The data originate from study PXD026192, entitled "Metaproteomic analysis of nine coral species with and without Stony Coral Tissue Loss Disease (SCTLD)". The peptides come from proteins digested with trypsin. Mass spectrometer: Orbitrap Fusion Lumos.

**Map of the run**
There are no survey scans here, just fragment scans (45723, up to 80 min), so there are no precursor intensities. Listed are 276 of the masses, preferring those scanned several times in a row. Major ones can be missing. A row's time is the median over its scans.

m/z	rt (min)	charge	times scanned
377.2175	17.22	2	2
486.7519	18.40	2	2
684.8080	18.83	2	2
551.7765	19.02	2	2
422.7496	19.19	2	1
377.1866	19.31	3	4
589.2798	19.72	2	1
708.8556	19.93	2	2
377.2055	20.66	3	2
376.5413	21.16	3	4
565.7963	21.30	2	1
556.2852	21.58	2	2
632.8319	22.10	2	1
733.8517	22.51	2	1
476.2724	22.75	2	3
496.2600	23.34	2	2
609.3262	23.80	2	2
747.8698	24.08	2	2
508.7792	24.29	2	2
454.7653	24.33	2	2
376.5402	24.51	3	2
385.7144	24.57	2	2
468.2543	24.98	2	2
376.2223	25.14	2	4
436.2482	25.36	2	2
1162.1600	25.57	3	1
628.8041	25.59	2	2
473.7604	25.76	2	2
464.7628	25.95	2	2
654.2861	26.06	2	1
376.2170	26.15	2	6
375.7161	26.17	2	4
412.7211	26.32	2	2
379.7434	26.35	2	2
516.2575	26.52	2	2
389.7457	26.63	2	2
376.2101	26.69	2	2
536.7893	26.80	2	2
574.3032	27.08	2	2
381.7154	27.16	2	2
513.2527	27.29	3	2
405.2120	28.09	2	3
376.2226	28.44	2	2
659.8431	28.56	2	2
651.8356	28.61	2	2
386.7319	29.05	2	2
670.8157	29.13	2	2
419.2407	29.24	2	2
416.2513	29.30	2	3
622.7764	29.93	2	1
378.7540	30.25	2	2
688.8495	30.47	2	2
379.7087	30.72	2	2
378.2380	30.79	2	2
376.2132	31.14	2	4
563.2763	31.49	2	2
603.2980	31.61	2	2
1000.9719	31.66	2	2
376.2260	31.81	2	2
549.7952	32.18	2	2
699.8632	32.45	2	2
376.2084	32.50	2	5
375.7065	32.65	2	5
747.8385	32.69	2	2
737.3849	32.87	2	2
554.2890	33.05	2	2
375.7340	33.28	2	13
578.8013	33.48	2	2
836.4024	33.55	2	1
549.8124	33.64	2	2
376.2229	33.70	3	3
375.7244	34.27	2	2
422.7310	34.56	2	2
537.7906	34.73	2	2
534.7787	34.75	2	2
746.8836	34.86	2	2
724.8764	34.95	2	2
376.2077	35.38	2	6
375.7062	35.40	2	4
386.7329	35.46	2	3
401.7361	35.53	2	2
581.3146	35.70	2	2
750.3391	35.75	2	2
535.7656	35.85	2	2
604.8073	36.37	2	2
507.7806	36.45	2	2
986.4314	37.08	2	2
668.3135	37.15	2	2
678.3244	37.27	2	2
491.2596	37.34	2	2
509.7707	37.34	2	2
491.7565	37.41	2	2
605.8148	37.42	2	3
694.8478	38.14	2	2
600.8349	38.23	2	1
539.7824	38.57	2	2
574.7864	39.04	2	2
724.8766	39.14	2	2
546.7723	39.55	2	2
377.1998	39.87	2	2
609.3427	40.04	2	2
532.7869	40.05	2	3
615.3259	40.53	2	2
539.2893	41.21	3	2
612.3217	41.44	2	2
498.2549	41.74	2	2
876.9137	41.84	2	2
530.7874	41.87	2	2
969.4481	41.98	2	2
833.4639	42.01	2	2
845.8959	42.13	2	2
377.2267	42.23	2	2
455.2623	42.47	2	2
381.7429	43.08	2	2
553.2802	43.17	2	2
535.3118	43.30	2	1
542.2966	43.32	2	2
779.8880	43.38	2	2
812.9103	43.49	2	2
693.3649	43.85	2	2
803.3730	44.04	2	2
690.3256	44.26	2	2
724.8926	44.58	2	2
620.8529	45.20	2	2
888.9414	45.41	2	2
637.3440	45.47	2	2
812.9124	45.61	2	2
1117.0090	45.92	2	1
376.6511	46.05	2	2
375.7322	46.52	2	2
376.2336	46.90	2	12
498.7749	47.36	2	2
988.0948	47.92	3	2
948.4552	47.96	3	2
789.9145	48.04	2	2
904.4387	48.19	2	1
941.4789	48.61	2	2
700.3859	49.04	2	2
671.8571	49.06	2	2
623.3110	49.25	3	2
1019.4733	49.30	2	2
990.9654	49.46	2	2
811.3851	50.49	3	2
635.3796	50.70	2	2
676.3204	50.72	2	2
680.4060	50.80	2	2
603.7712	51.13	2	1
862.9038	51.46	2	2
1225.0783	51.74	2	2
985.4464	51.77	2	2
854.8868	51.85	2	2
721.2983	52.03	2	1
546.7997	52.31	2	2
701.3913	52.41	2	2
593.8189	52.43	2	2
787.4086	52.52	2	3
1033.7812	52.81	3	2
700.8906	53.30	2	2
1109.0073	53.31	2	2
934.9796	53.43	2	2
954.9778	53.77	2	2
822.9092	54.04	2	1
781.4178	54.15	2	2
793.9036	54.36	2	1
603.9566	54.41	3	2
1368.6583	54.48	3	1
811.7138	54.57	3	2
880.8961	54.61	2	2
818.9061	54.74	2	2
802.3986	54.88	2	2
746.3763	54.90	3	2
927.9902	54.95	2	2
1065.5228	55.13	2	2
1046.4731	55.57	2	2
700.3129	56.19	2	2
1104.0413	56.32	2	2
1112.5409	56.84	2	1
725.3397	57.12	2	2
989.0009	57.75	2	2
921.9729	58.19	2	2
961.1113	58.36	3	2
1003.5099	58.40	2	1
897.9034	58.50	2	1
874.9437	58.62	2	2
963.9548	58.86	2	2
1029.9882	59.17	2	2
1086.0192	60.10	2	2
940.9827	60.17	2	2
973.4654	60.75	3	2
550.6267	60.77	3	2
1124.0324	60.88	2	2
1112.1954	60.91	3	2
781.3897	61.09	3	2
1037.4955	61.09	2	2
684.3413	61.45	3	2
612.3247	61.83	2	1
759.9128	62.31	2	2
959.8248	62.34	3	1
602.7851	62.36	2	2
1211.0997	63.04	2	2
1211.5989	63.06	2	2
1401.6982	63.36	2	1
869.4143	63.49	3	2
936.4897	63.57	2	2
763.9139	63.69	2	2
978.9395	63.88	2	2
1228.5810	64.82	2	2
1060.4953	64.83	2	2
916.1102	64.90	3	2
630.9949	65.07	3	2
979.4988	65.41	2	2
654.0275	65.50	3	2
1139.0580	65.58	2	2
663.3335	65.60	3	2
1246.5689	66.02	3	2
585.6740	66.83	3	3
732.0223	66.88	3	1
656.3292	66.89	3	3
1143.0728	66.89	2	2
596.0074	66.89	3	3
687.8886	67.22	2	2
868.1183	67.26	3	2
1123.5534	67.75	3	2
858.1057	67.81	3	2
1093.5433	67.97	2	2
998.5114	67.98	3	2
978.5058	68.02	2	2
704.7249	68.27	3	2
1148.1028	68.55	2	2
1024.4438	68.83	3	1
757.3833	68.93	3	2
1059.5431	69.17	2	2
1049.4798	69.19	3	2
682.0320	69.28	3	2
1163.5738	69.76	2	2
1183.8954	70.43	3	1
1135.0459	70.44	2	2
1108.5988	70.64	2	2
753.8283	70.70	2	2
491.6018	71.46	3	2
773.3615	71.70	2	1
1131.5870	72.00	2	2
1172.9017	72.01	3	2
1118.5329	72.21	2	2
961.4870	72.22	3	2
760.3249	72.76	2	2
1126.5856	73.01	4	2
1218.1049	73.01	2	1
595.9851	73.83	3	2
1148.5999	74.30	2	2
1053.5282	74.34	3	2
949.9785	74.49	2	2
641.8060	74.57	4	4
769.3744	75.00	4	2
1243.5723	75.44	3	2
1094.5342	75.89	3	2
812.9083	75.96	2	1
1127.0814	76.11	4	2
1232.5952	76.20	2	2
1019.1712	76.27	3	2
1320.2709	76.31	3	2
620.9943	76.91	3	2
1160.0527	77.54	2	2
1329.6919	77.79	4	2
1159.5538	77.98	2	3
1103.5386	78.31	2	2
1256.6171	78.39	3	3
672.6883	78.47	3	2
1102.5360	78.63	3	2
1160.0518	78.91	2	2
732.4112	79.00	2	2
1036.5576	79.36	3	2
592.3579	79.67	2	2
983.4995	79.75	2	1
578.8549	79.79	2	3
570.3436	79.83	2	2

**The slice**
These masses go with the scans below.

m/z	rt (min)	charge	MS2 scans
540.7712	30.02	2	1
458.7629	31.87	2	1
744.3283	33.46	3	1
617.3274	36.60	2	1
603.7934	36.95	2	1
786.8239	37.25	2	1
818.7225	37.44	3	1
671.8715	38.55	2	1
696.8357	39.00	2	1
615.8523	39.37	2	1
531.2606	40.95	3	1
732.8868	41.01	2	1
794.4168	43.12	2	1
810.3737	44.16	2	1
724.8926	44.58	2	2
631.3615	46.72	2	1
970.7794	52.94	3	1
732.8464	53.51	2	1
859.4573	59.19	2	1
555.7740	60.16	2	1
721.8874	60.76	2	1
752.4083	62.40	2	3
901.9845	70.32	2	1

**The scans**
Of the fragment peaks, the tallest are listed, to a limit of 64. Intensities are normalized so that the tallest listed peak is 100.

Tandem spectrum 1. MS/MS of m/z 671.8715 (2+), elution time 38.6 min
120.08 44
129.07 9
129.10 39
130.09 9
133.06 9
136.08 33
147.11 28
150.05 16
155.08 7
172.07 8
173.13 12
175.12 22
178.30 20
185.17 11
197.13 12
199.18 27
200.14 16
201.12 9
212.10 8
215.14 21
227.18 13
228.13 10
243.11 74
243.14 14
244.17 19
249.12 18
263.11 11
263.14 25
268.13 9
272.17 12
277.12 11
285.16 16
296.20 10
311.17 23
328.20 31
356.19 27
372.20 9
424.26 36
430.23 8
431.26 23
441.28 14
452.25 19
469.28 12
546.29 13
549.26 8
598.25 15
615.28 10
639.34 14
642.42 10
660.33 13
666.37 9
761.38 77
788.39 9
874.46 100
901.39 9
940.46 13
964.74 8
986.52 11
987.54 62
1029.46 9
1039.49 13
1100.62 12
Candidate sequences: {"AGNLLLTNDGNIK": "firm, 99%"}
Peak labels: y(1) +K 147.11, y(4) +GNI 431.26, y(5) +D 546.29, y(6) +N 660.33, y(7) +T 761.38, y(8) +L 874.46, y(9) +L 987.54, y(10) +L 1100.62, b(2) +AG 129.07, b(3) +N 243.11, b(4) +L 356.19, b(5) +L 469.28, y(1)-18 129.10, y(1)-17 130.09, b(5)-17 452.25, b(7)-17 666.37, a(4) 328.20, a(5) 441.28, int(GNL) 285.16

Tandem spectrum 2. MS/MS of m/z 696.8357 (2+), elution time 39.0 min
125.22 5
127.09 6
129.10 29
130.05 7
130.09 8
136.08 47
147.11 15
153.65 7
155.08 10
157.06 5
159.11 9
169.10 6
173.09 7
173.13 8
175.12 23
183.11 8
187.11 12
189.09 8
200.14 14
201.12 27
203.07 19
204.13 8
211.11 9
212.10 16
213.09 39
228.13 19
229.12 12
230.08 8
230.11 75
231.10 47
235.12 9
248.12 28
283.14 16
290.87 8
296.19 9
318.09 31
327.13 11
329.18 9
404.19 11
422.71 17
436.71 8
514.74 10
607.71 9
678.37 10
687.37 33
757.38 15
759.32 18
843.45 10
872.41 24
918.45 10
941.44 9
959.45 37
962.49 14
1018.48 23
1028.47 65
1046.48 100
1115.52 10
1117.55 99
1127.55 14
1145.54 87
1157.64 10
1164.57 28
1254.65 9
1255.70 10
Candidate sequences: {"SDDLGRDLSSVQT": "firm, 99%"}
Peak labels: y(2) +QT 248.12, y(9) 962.49, b(2) +SD 203.07, b(3) +D 318.09, b(7) 759.32, b(8) +L 872.41, b(8)^2 436.71, b(9) +S 959.45, b(10) +S 1046.48, b(11) +V 1145.54, y(2)-18 230.11, y(2)-17 231.10, b(9)-18 941.44, b(10)-18 1028.47, a(10) 1018.48, a(11) 1117.55, int(SV-28) 159.11, int(SV-18) 169.10, int(LS-28) 173.13, int(LS-18) 183.11, int(SV) 187.11, int(VQ-28) 200.14, int(LS) 201.12, int(VQ) 228.13, int(DL) 229.12

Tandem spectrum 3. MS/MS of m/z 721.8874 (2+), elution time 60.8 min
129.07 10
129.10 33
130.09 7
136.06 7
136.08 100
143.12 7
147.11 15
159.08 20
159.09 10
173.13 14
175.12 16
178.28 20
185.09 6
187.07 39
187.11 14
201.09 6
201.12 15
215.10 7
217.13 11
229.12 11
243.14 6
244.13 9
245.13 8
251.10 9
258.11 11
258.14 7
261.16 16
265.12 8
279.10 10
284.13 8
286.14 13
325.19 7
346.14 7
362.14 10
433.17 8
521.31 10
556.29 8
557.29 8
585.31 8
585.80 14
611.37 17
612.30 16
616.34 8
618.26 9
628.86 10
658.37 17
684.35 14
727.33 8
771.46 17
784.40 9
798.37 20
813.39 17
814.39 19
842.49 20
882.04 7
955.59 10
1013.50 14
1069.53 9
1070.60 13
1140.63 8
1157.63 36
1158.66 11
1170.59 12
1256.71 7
Candidate sequences: {"DAVSDLALHFLNK": "firm, 99%"}
Peak labels: y(1) +K 147.11, y(2) +N 261.16, y(4) +FL 521.31, y(5) +H 658.37, y(6) +L 771.46, y(7) +A 842.49, y(8) +L 955.59, y(9) +D 1070.60, y(10) +S 1157.63, y(11) +V 1256.71, y(11)^2 628.86, b(2) +DA 187.07, b(3) +V 286.14, b(10) 1069.53, y(1)-18 129.10, y(1)-17 130.09, y(2)-17 244.13, a(2) 159.08, a(3) 258.14

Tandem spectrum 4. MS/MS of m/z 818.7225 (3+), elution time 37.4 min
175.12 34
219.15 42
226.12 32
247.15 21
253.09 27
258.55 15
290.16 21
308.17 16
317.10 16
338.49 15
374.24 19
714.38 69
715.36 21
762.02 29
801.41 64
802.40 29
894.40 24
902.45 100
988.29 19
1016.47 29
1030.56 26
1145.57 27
Candidate sequences: {"GLHDQVDELGDEDKTSPEVVDR as its M+1 isotope": "good, 90%"}
Peak labels: y(1) +R 175.12, y(6) 714.38, y(7) +S 801.41, y(8) +T 902.45, y(9) +K 1030.56, y(10) +D 1145.57, b(3) +GLH 308.17, b(8) 894.40, b(3)-18 290.16, int(HD) 253.09

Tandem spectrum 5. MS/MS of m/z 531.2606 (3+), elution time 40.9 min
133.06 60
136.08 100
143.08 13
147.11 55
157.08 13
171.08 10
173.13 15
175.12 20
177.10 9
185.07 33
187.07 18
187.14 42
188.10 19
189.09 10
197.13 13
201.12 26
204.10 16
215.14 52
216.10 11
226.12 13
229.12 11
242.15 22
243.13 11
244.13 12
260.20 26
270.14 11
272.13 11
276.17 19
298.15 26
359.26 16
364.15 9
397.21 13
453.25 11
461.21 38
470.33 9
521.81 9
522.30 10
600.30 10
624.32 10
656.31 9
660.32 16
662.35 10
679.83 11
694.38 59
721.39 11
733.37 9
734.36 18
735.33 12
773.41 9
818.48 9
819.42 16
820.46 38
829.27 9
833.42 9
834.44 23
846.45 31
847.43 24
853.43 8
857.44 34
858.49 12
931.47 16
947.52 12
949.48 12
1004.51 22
Candidate sequences: {"NTEDKFYYGDVLK": "firm, 99%"}
Peak labels: y(1) +K 147.11, y(2) +L 260.20, y(3) +V 359.26, y(6) +YGD 694.38, y(7) +Y 857.44, y(8) +F 1004.51, y(10)^2 +DK 624.32, b(2) +NT 216.10, b(6) 735.33, y(11)-18^2 679.83, a(2) 188.10, int(GDV) 272.13, immonium Y 136.08

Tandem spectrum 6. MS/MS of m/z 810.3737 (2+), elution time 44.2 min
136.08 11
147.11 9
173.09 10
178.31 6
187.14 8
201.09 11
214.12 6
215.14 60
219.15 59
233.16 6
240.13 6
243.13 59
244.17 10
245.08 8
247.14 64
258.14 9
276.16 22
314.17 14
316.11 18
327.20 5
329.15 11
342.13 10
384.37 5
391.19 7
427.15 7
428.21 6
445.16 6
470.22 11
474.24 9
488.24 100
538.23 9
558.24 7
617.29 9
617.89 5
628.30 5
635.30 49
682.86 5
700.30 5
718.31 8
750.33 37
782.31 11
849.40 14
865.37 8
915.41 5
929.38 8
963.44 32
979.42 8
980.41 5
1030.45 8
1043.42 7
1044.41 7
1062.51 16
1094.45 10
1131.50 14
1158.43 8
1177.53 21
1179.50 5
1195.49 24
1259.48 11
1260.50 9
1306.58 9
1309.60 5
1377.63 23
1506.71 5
Candidate sequences: {"LEAEDVNVDFPDEK": "firm, 99%"}
Peak labels: y(1) +K 147.11, y(2) +E 276.16, y(3) +D 391.19, y(4) +P 488.24, y(5) +F 635.30, y(6) +D 750.33, y(7) +V 849.40, y(8) +N 963.44, y(9) +V 1062.51, y(10) +D 1177.53, y(11) +E 1306.58, y(12) +A 1377.63, b(2) +LE 243.13, b(3) +A 314.17, b(5) +ED 558.24, y(2)-18 258.14, y(4)-18 470.22, y(5)-18 617.29, a(2) 215.14, int(EA-28) 173.09, int(EA) 201.09, int(VN) 214.12, int(ED) 245.08, int(AED) 316.11, int(DVN) 329.15, int(PDE) 342.13, int(DVNV) 428.21, int(EAED) 445.16

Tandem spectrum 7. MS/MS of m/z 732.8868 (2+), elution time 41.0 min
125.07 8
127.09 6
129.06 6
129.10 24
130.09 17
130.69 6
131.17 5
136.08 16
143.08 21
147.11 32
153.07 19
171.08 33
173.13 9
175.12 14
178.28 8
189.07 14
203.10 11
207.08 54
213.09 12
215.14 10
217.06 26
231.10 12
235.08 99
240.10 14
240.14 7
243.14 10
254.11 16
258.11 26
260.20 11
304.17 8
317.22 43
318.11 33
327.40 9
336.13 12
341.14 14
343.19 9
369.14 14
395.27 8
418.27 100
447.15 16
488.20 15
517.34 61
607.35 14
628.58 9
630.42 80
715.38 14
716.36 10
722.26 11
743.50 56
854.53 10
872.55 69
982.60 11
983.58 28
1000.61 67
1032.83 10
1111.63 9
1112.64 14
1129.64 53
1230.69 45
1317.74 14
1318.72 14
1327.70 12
Candidate sequences: {"M[+15.9949]STEQEILVTGIK": "firm, 99%"}
Peak labels: y(1) +K 147.11, y(2) +I 260.20, y(3) +G 317.22, y(4) +T 418.27, y(5) +V 517.34, y(6) +L 630.42, y(7) +I 743.50, y(8) +E 872.55, y(9) +Q 1000.61, y(10) +E 1129.64, y(11) +T 1230.69, b(2) +M[+15.9949]S 235.08, b(3) +T 336.13, y(1)-18 129.10, y(1)-17 130.09, y(8)-18 854.53, y(9)-18 982.60, y(9)-17 983.58, b(2)-64 171.08, b(2)-18 217.06, b(3)-18 318.11, b(4)-18 447.15, a(2) 207.08, int(TE-28) 203.10, int(TE-18) 213.09, int(EI-28) 215.14, int(TE) 231.10, int(EQ-18) 240.10, int(EI) 243.14, int(EQ) 258.11, int(TEQE) 488.20

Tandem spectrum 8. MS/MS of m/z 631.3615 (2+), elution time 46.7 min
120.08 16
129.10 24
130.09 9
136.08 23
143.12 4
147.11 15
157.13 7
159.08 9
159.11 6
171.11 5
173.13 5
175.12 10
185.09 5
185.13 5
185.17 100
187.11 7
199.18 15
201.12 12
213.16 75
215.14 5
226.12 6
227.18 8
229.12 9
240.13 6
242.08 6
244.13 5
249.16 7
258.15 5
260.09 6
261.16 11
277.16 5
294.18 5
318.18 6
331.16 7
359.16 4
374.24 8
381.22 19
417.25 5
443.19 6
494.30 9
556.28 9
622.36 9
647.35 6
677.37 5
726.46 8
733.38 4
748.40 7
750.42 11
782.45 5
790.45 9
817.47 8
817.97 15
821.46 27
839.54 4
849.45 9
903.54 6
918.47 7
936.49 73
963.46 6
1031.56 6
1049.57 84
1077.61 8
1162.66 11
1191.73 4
Candidate sequences: {"VILSTTSWIGGK": "firm, 99%"}
Peak labels: y(1) +K 147.11, y(3) +GG 261.16, y(4) +I 374.24, y(6) +SW 647.35, y(7) +T 748.40, y(8) +T 849.45, y(9) +S 936.49, y(10) +L 1049.57, y(11) +I 1162.66, b(2) +VI 213.16, y(1)-18 129.10, y(1)-17 130.09, y(2)-17 187.11, y(3)-17 244.13, y(9)-18 918.47, y(10)-18 1031.56, a(2) 185.17, precursor-18^2 622.36, int(IG-28) 143.12, int(IG) 171.11, int(LS-28) 173.13, int(IL-28) 199.18, int(LS) 201.12, int(IL) 227.18

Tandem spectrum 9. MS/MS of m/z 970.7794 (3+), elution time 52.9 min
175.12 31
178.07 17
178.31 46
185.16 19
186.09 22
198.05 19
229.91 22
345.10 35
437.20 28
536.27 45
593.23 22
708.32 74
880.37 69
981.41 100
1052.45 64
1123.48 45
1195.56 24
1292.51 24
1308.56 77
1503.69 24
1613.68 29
Candidate sequences: {"VGDSPIAGAGAYVDNDVGGAAATGDGDVMMR as its M+1 isotope": "good, 90%"}
Peak labels: y(1) +R 175.12, y(3) +MM 437.20, y(4) +V 536.27, y(6) +GD 708.32, y(8) +GD 880.37, y(9) +T 981.41, y(10) +A 1052.45, y(11) +A 1123.48, y(14) +GGA 1308.56, int(GAG) 186.09, int(DND) 345.10

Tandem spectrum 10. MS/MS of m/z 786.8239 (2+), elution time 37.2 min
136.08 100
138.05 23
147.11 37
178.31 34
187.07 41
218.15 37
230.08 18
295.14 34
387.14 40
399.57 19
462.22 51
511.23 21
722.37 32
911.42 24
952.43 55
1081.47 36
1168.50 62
Candidate sequences: {"EGAM[+15.9949]SEDDFIDEAK": "firm, 99%"}
Peak labels: y(1) +K 147.11, y(2) +A 218.15, y(4) +DE 462.22, y(6) +FI 722.37, y(8) +DD 952.43, y(9) +E 1081.47, y(10) +S 1168.50, b(2) +EG 187.07, b(4)-18 387.14

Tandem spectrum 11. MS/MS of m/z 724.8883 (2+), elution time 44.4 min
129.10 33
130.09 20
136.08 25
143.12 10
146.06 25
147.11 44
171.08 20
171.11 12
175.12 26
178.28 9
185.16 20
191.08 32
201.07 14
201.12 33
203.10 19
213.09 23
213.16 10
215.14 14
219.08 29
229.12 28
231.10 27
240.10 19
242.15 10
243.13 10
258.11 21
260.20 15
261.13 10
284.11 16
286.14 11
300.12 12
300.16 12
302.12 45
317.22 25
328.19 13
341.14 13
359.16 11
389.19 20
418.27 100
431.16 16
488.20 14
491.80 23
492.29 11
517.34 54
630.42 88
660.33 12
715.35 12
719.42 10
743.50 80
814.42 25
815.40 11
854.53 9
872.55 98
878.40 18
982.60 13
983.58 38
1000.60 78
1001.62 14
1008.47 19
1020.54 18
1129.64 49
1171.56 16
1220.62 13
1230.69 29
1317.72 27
Against scan 7, the neutral mass is about 16.00 Da lighter. The peaks in common include that scan's y(4), y(5), y(6), y(7), y(8), y(9), y(10) and y(11). Shifted by that mass: that scan's b(2) to 219.08.
Candidate sequences: {"MSTEQEILVTGIK": "firm, 99%"}
Peak labels: y(1) +K 147.11, y(2) +I 260.20, y(3) +G 317.22, y(4) +T 418.27, y(5) +V 517.34, y(6) +L 630.42, y(7) +I 743.50, y(8) +E 872.55, y(9) +Q 1000.60, y(10) +E 1129.64, y(11) +T 1230.69, y(12) +S 1317.72, b(2) +MS 219.08, y(1)-18 129.10, y(1)-17 130.09, y(8)-18 854.53, y(9)-18 982.60, y(9)-17 983.58, y(9)-18^2 491.80, y(9)-17^2 492.29, b(2)-18 201.07, b(3)-18 302.12, b(4)-18 431.16, b(11)-18 1171.56, a(2) 191.08, int(GI-28) 143.12, int(GI) 171.11, int(LV-28) 185.16, int(VT) 201.12, int(TE-28) 203.10, int(TE-18) 213.09, int(LV) 213.16, int(EI-28) 215.14, int(TE) 231.10, int(EQ-18) 240.10, int(EI) 243.13, int(EQ) 258.11, int(TEQ-18) 341.14, int(TEQ) 359.16, int(TEQE) 488.20

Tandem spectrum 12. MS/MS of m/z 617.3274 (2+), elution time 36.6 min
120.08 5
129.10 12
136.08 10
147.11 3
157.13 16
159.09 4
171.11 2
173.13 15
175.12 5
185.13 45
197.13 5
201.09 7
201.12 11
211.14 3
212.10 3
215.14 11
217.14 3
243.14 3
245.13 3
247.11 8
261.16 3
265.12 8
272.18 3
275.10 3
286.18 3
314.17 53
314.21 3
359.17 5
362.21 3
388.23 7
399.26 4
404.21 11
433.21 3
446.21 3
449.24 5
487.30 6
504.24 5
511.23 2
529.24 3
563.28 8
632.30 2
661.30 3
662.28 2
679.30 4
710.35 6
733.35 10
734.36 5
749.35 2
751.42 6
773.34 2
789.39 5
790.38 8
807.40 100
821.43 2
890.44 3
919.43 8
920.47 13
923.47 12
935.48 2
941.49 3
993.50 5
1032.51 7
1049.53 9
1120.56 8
Candidate sequences: {"IAEIPFNSTNK": "tentative, 50%", "LAEIPFNSTNK": "tentative, 50%"}
The I/L forms fit the peaks equally well.
Peak labels under the best match: y(1) +K 147.11, y(2) +N 261.16, y(3) +T 362.21, y(4) +S 449.24, y(5) +N 563.28, y(6) +F 710.35, y(7) +P 807.40, y(7)^2 404.21, y(9) +EI 1049.53, y(10) +A 1120.56, b(2) +IA 185.13, b(3) +E 314.17, y(1)-18 129.10, y(7)-18 789.39, y(7)-17 790.38, y(9)-17 1032.51, a(2) 157.13, a(3) 286.18, int(AE) 201.09, int(IP) 211.14, int(EI-28) 215.14, int(PF-28) 217.14, int(EI) 243.14, int(PF) 245.13, int(PFN) 359.17, int(PFNS) 446.21, int(PFNSTN) 661.30, immonium F 120.08

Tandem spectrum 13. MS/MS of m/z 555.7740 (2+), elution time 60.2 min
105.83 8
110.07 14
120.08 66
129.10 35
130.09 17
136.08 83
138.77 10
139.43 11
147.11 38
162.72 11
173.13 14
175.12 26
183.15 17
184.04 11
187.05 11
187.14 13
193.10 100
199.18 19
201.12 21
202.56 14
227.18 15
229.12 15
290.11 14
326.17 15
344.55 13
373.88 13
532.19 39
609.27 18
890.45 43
Candidate sequences: none found

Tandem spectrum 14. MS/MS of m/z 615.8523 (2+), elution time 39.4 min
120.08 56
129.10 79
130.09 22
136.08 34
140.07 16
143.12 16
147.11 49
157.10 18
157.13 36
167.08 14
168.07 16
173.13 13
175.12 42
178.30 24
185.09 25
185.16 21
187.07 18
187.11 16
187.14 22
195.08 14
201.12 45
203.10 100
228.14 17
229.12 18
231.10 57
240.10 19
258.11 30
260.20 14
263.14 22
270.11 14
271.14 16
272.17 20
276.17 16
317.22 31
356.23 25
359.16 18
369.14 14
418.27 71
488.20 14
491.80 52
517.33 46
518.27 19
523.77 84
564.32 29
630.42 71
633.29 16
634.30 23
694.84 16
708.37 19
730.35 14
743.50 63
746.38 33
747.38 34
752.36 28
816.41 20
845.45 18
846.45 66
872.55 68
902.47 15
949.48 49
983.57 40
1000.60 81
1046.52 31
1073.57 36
Relative to scan 11, this peptide measures about 218.07 Da lighter. Recurring here: that scan's y(2), y(3), y(4), y(5), y(6), y(7), y(8) and y(9).
Candidate sequences: {"TEQEILVTGIK": "firm, 99%"}
Peak labels: y(1) +K 147.11, y(2) +I 260.20, y(3) +G 317.22, y(4) +T 418.27, y(5) +V 517.33, y(6) +L 630.42, y(7) +I 743.50, y(8) +E 872.55, y(9) +Q 1000.60, b(2) +TE 231.10, b(3) +Q 359.16, b(4) +E 488.20, y(1)-18 129.10, y(1)-17 130.09, y(9)-17 983.57, y(9)-18^2 491.80, a(2) 203.10

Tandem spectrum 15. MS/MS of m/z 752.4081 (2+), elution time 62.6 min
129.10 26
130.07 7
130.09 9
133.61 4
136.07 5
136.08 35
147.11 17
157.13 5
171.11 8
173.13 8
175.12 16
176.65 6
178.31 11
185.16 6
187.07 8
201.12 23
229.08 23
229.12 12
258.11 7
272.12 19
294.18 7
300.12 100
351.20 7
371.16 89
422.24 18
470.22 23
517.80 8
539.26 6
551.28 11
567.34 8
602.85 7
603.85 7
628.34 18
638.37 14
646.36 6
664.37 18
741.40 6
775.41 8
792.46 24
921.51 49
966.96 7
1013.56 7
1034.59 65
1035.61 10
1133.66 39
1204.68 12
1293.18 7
Candidate sequences: {"[+42.0106]-ADAAVIEKLEAGFK": "firm, 99%"}
Peak labels: y(1) +K 147.11, y(2) +F 294.18, y(3) +G 351.20, y(4) +A 422.24, y(5) +E 551.28, y(6) +L 664.37, y(7) +K 792.46, y(8) +E 921.51, y(9) +I 1034.59, y(9)^2 517.80, y(10) +V 1133.66, y(10)^2 567.34, y(11)^2 +A 602.85, y(12)^2 +A 638.37, b(2) +[+42.0106]-AD 229.08, b(3) +A 300.12, b(4) +A 371.16, b(5) +V 470.22, y(1)-18 129.10, y(1)-17 130.09, y(6)-18 646.36, a(3) 272.12, int(AV) 171.11, int(DA) 187.07

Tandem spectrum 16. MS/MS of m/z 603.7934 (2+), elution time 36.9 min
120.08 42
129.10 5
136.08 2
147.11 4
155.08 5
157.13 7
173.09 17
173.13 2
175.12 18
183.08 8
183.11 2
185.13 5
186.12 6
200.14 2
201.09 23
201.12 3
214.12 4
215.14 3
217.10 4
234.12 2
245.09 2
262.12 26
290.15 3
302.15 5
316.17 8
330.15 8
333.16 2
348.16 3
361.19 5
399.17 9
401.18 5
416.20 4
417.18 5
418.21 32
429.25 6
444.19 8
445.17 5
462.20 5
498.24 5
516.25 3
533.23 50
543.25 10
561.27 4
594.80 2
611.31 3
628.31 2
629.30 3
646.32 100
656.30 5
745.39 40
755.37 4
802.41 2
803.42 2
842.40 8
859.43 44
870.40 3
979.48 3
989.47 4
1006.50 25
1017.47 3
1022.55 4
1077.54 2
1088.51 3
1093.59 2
Candidate sequences: {"EAFNVIDQDR": "firm, 99%"}
Peak labels: y(1) +R 175.12, y(2) +D 290.15, y(3) +Q 418.21, y(4) +D 533.23, y(5) +I 646.32, y(6) +V 745.39, y(7) +N 859.43, y(8) +F 1006.50, y(9) +A 1077.54, b(2) +EA 201.09, b(3) +F 348.16, b(4) +N 462.20, b(5) +V 561.27, y(3)-17 401.18, y(5)-18 628.31, y(5)-17 629.30, y(7)-17 842.40, y(8)-17 989.47, b(2)-18 183.08, b(3)-18 330.15, b(4)-18 444.19, b(4)-17 445.17, b(5)-18 543.25, a(2) 173.09, int(NV-28) 186.12, int(NV) 214.12, int(FN-28) 234.12, int(FN) 262.12, int(AFN) 333.16, int(FNV) 361.19, immonium F 120.08

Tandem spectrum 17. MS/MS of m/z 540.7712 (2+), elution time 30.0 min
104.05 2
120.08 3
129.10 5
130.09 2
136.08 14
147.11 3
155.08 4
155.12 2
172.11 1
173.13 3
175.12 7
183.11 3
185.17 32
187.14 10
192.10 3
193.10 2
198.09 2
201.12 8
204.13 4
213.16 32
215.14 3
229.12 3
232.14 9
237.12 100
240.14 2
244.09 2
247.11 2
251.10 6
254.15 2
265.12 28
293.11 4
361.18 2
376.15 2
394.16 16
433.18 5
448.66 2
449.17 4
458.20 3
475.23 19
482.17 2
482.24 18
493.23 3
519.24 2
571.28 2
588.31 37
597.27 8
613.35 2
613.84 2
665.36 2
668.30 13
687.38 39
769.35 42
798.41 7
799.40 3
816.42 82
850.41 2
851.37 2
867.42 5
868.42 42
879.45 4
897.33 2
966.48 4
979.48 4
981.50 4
Candidate sequences: {"TYEVLNEGR": "firm, 99%"}
Peak labels: y(1) +R 175.12, y(2) +G 232.14, y(3) +E 361.18, y(4) +N 475.23, y(5) +L 588.31, y(6) +V 687.38, y(7) +E 816.42, y(8) +Y 979.48, b(2) +TY 265.12, b(3) +E 394.16, b(4) +V 493.23, y(4)-17 458.20, y(5)-17 571.28, y(7)-18 798.41, y(7)-17 799.40, b(2)-18 247.11, b(3)-18 376.15, a(2) 237.12, int(VL-28) 185.17, int(EV-28) 201.12, int(VL) 213.16, int(EV) 229.12, int(NE) 244.09, int(YE) 293.11, immonium Y 136.08

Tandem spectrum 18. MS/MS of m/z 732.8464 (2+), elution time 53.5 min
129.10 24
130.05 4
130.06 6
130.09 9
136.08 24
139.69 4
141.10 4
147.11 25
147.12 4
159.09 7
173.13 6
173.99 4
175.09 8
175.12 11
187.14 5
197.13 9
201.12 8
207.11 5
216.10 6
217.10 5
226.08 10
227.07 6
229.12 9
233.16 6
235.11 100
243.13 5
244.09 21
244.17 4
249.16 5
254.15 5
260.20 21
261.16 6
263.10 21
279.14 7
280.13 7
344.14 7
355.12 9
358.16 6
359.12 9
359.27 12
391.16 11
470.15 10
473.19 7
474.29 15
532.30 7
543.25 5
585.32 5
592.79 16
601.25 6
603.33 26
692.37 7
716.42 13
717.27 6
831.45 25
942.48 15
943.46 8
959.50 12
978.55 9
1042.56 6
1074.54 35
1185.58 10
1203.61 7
Candidate sequences: {"DFQDQDIEDVLK": "firm, 99%"}
Peak labels: y(1) +K 147.11, y(2) +L 260.20, y(3) +V 359.27, y(4) +D 474.29, y(5) +E 603.33, y(6) +I 716.42, y(7) +D 831.45, y(8) +Q 959.50, y(9) +D 1074.54, b(2) +DF 263.10, b(3) +Q 391.16, y(1)-18 129.10, y(1)-17 130.09, y(5)-18 585.32, y(8)-17 942.48, y(10)-17 1185.58, y(10)-18^2 592.79, a(2) 235.11, int(DI-28) 201.12, int(QD-28) 216.10, int(DI) 229.12, int(IE) 243.13, int(QD) 244.09, int(EDV) 344.14, int(DIE) 358.16, int(DQD) 359.12, int(DIED) 473.19

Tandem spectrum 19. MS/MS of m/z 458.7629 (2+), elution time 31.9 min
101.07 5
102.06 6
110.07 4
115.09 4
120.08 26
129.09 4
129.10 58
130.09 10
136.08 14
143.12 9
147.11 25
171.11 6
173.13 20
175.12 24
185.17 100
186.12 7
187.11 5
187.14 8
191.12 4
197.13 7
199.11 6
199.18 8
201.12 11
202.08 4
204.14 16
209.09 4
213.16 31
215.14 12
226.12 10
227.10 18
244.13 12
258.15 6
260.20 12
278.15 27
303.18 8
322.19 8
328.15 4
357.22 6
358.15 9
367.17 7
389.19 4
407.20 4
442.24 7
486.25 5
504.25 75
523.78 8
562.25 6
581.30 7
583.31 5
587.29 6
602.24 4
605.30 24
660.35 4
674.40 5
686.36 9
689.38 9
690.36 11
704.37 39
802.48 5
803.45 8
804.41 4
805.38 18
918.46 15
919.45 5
Candidate sequences: {"LVVTPEMK": "firm, 99%"}
Peak labels: y(1) +K 147.11, y(2) +M 278.15, y(3) +E 407.20, y(4) +P 504.25, y(5) +T 605.30, y(6) +V 704.37, y(7) +V 803.45, b(2) +LV 213.16, y(1)-18 129.10, y(1)-17 130.09, y(3)-18 389.19, y(4)-18 486.25, y(5)-18 587.29, y(6)-18 686.36, a(2) 185.17, int(TP-28) 171.11, int(VT-28) 173.13, int(TP) 199.11, int(VT) 201.12, int(PE-18) 209.09, int(PE) 227.10, int(TPE) 328.15, int(PEM) 358.15, immonium E 102.06

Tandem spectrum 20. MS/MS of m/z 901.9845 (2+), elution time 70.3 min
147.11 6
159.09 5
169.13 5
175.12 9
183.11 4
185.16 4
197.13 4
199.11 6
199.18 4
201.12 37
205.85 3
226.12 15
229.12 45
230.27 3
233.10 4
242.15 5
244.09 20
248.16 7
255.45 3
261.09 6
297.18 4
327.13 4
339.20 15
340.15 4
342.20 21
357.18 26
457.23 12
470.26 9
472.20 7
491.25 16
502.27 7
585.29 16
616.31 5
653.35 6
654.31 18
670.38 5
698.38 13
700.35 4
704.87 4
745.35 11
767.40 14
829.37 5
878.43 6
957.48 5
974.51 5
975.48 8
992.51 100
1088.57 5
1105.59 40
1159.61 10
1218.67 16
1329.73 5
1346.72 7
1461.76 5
Candidate sequences: {"DLLDQILPQLYNETK": "firm, 99%"}
Peak labels: y(1) +K 147.11, y(2) +T 248.16, y(4) +NE 491.25, y(5) +Y 654.31, y(6) +L 767.40, y(8) +PQ 992.51, y(9) +L 1105.59, y(10) +I 1218.67, y(11) +Q 1346.72, y(12) +D 1461.76, b(2) +DL 229.12, b(3) +L 342.20, b(4) +D 457.23, b(5) +Q 585.29, b(6) +I 698.38, y(7)-17 878.43, y(8)-17 975.48, y(9)-17 1088.57, a(2) 201.12, a(6) 670.38, int(PQ) 226.12, int(QI) 242.15, int(DQ) 244.09, int(LPQ) 339.20, int(LDQ) 357.18, int(LLDQ) 470.26, int(PQLY) 502.27, int(PQLYN) 616.31, int(PQLYNE) 745.35

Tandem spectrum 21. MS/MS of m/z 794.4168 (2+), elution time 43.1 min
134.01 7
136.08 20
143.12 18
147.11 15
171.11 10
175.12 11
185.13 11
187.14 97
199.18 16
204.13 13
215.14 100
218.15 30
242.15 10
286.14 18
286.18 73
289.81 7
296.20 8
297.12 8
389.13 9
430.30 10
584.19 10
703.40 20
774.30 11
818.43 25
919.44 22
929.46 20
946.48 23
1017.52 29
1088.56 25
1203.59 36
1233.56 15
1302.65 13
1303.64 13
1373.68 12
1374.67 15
Candidate sequences: {"TLAVN[+0.9840]AAQDSADLVAK": "firm, 99%"}
Peak labels: y(1) +K 147.11, y(2) +A 218.15, y(4) +LV 430.30, y(7) +SAD 703.40, y(8) +D 818.43, y(9) +Q 946.48, y(10) +A 1017.52, y(11) +A 1088.56, y(12) +N[+0.9840] 1203.59, y(13) +V 1302.65, y(14) +A 1373.68, b(2) +TL 215.14, b(3) +A 286.18, y(9)-17 929.46, a(2) 187.14, int(AV-28) 143.12, int(AV) 171.11, int(LA) 185.13, int(AVN[+0.9840]) 286.14, int(DSAD) 389.13

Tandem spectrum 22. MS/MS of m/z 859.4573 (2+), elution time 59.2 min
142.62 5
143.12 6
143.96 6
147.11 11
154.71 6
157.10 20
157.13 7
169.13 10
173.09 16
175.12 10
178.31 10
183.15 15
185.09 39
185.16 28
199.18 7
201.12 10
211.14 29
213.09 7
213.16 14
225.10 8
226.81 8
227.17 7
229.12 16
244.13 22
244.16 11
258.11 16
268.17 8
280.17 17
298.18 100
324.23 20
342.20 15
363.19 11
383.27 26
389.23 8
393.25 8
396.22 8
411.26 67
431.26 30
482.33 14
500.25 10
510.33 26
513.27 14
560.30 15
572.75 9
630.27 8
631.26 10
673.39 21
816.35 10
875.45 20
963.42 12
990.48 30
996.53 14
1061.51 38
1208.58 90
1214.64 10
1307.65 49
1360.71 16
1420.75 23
Candidate sequences: {"SPLLVFSDADLENAVK": "firm, 99%"}
Peak labels: y(1) +K 147.11, y(4) +NAV 431.26, y(5) +E 560.30, y(6) +L 673.39, y(10) 1061.51, y(11) +F 1208.58, y(12) +V 1307.65, b(2) +SP 185.09, b(3) +L 298.18, b(4) +L 411.26, b(5) +V 510.33, b(3)-18 280.17, b(4)-18 393.25, a(2) 157.10, a(4) 383.27, a(5) 482.33, int(PL-28) 183.15, int(LV-28) 185.16, int(LL-28) 199.18, int(DL-28) 201.12, int(PL) 211.14, int(LV) 213.16, int(LL) 227.17, int(DL) 229.12, int(PLL) 324.23

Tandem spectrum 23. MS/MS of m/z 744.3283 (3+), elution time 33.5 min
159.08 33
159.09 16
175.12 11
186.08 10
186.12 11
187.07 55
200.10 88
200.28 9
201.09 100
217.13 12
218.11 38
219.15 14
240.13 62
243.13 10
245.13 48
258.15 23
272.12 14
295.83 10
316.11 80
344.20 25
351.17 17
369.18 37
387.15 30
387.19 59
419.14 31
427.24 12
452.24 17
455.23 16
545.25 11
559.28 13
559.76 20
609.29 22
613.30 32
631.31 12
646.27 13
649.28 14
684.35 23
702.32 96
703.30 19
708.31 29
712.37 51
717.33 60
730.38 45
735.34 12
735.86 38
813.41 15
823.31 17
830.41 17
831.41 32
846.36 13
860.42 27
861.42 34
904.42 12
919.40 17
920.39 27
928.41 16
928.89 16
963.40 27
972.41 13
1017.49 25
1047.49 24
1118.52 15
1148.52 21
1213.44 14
Candidate sequences: not identified

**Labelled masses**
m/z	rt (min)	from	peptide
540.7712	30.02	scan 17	TYEVLNEGR
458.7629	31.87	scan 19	LVVTPEMK
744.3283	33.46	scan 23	no label
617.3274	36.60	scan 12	IAEIPFNSTNK (I or L uncertain)
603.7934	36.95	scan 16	EAFNVIDQDR
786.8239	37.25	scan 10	EGAM[+15.9949]SEDDFIDEAK
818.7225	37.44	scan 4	GLHDQVDELGDEDKTSPEVVDR as its M+1 isotope
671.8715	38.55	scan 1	AGNLLLTNDGNIK
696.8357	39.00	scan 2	SDDLGRDLSSVQT
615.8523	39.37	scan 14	TEQEILVTGIK
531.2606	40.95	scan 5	NTEDKFYYGDVLK
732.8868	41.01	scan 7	M[+15.9949]STEQEILVTGIK
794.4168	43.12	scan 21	TLAVN[+0.9840]AAQDSADLVAK
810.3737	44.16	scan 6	LEAEDVNVDFPDEK
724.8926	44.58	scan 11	MSTEQEILVTGIK
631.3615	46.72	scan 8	VILSTTSWIGGK
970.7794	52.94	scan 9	VGDSPIAGAGAYVDNDVGGAAATGDGDVMMR as its M+1 isotope
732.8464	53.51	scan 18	DFQDQDIEDVLK
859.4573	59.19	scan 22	SPLLVFSDADLENAVK
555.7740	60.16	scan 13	no label
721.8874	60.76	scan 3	DAVSDLALHFLNK
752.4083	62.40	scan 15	[+42.0106]-ADAAVIEKLEAGFK
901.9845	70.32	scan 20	DLLDQILPQLYNETK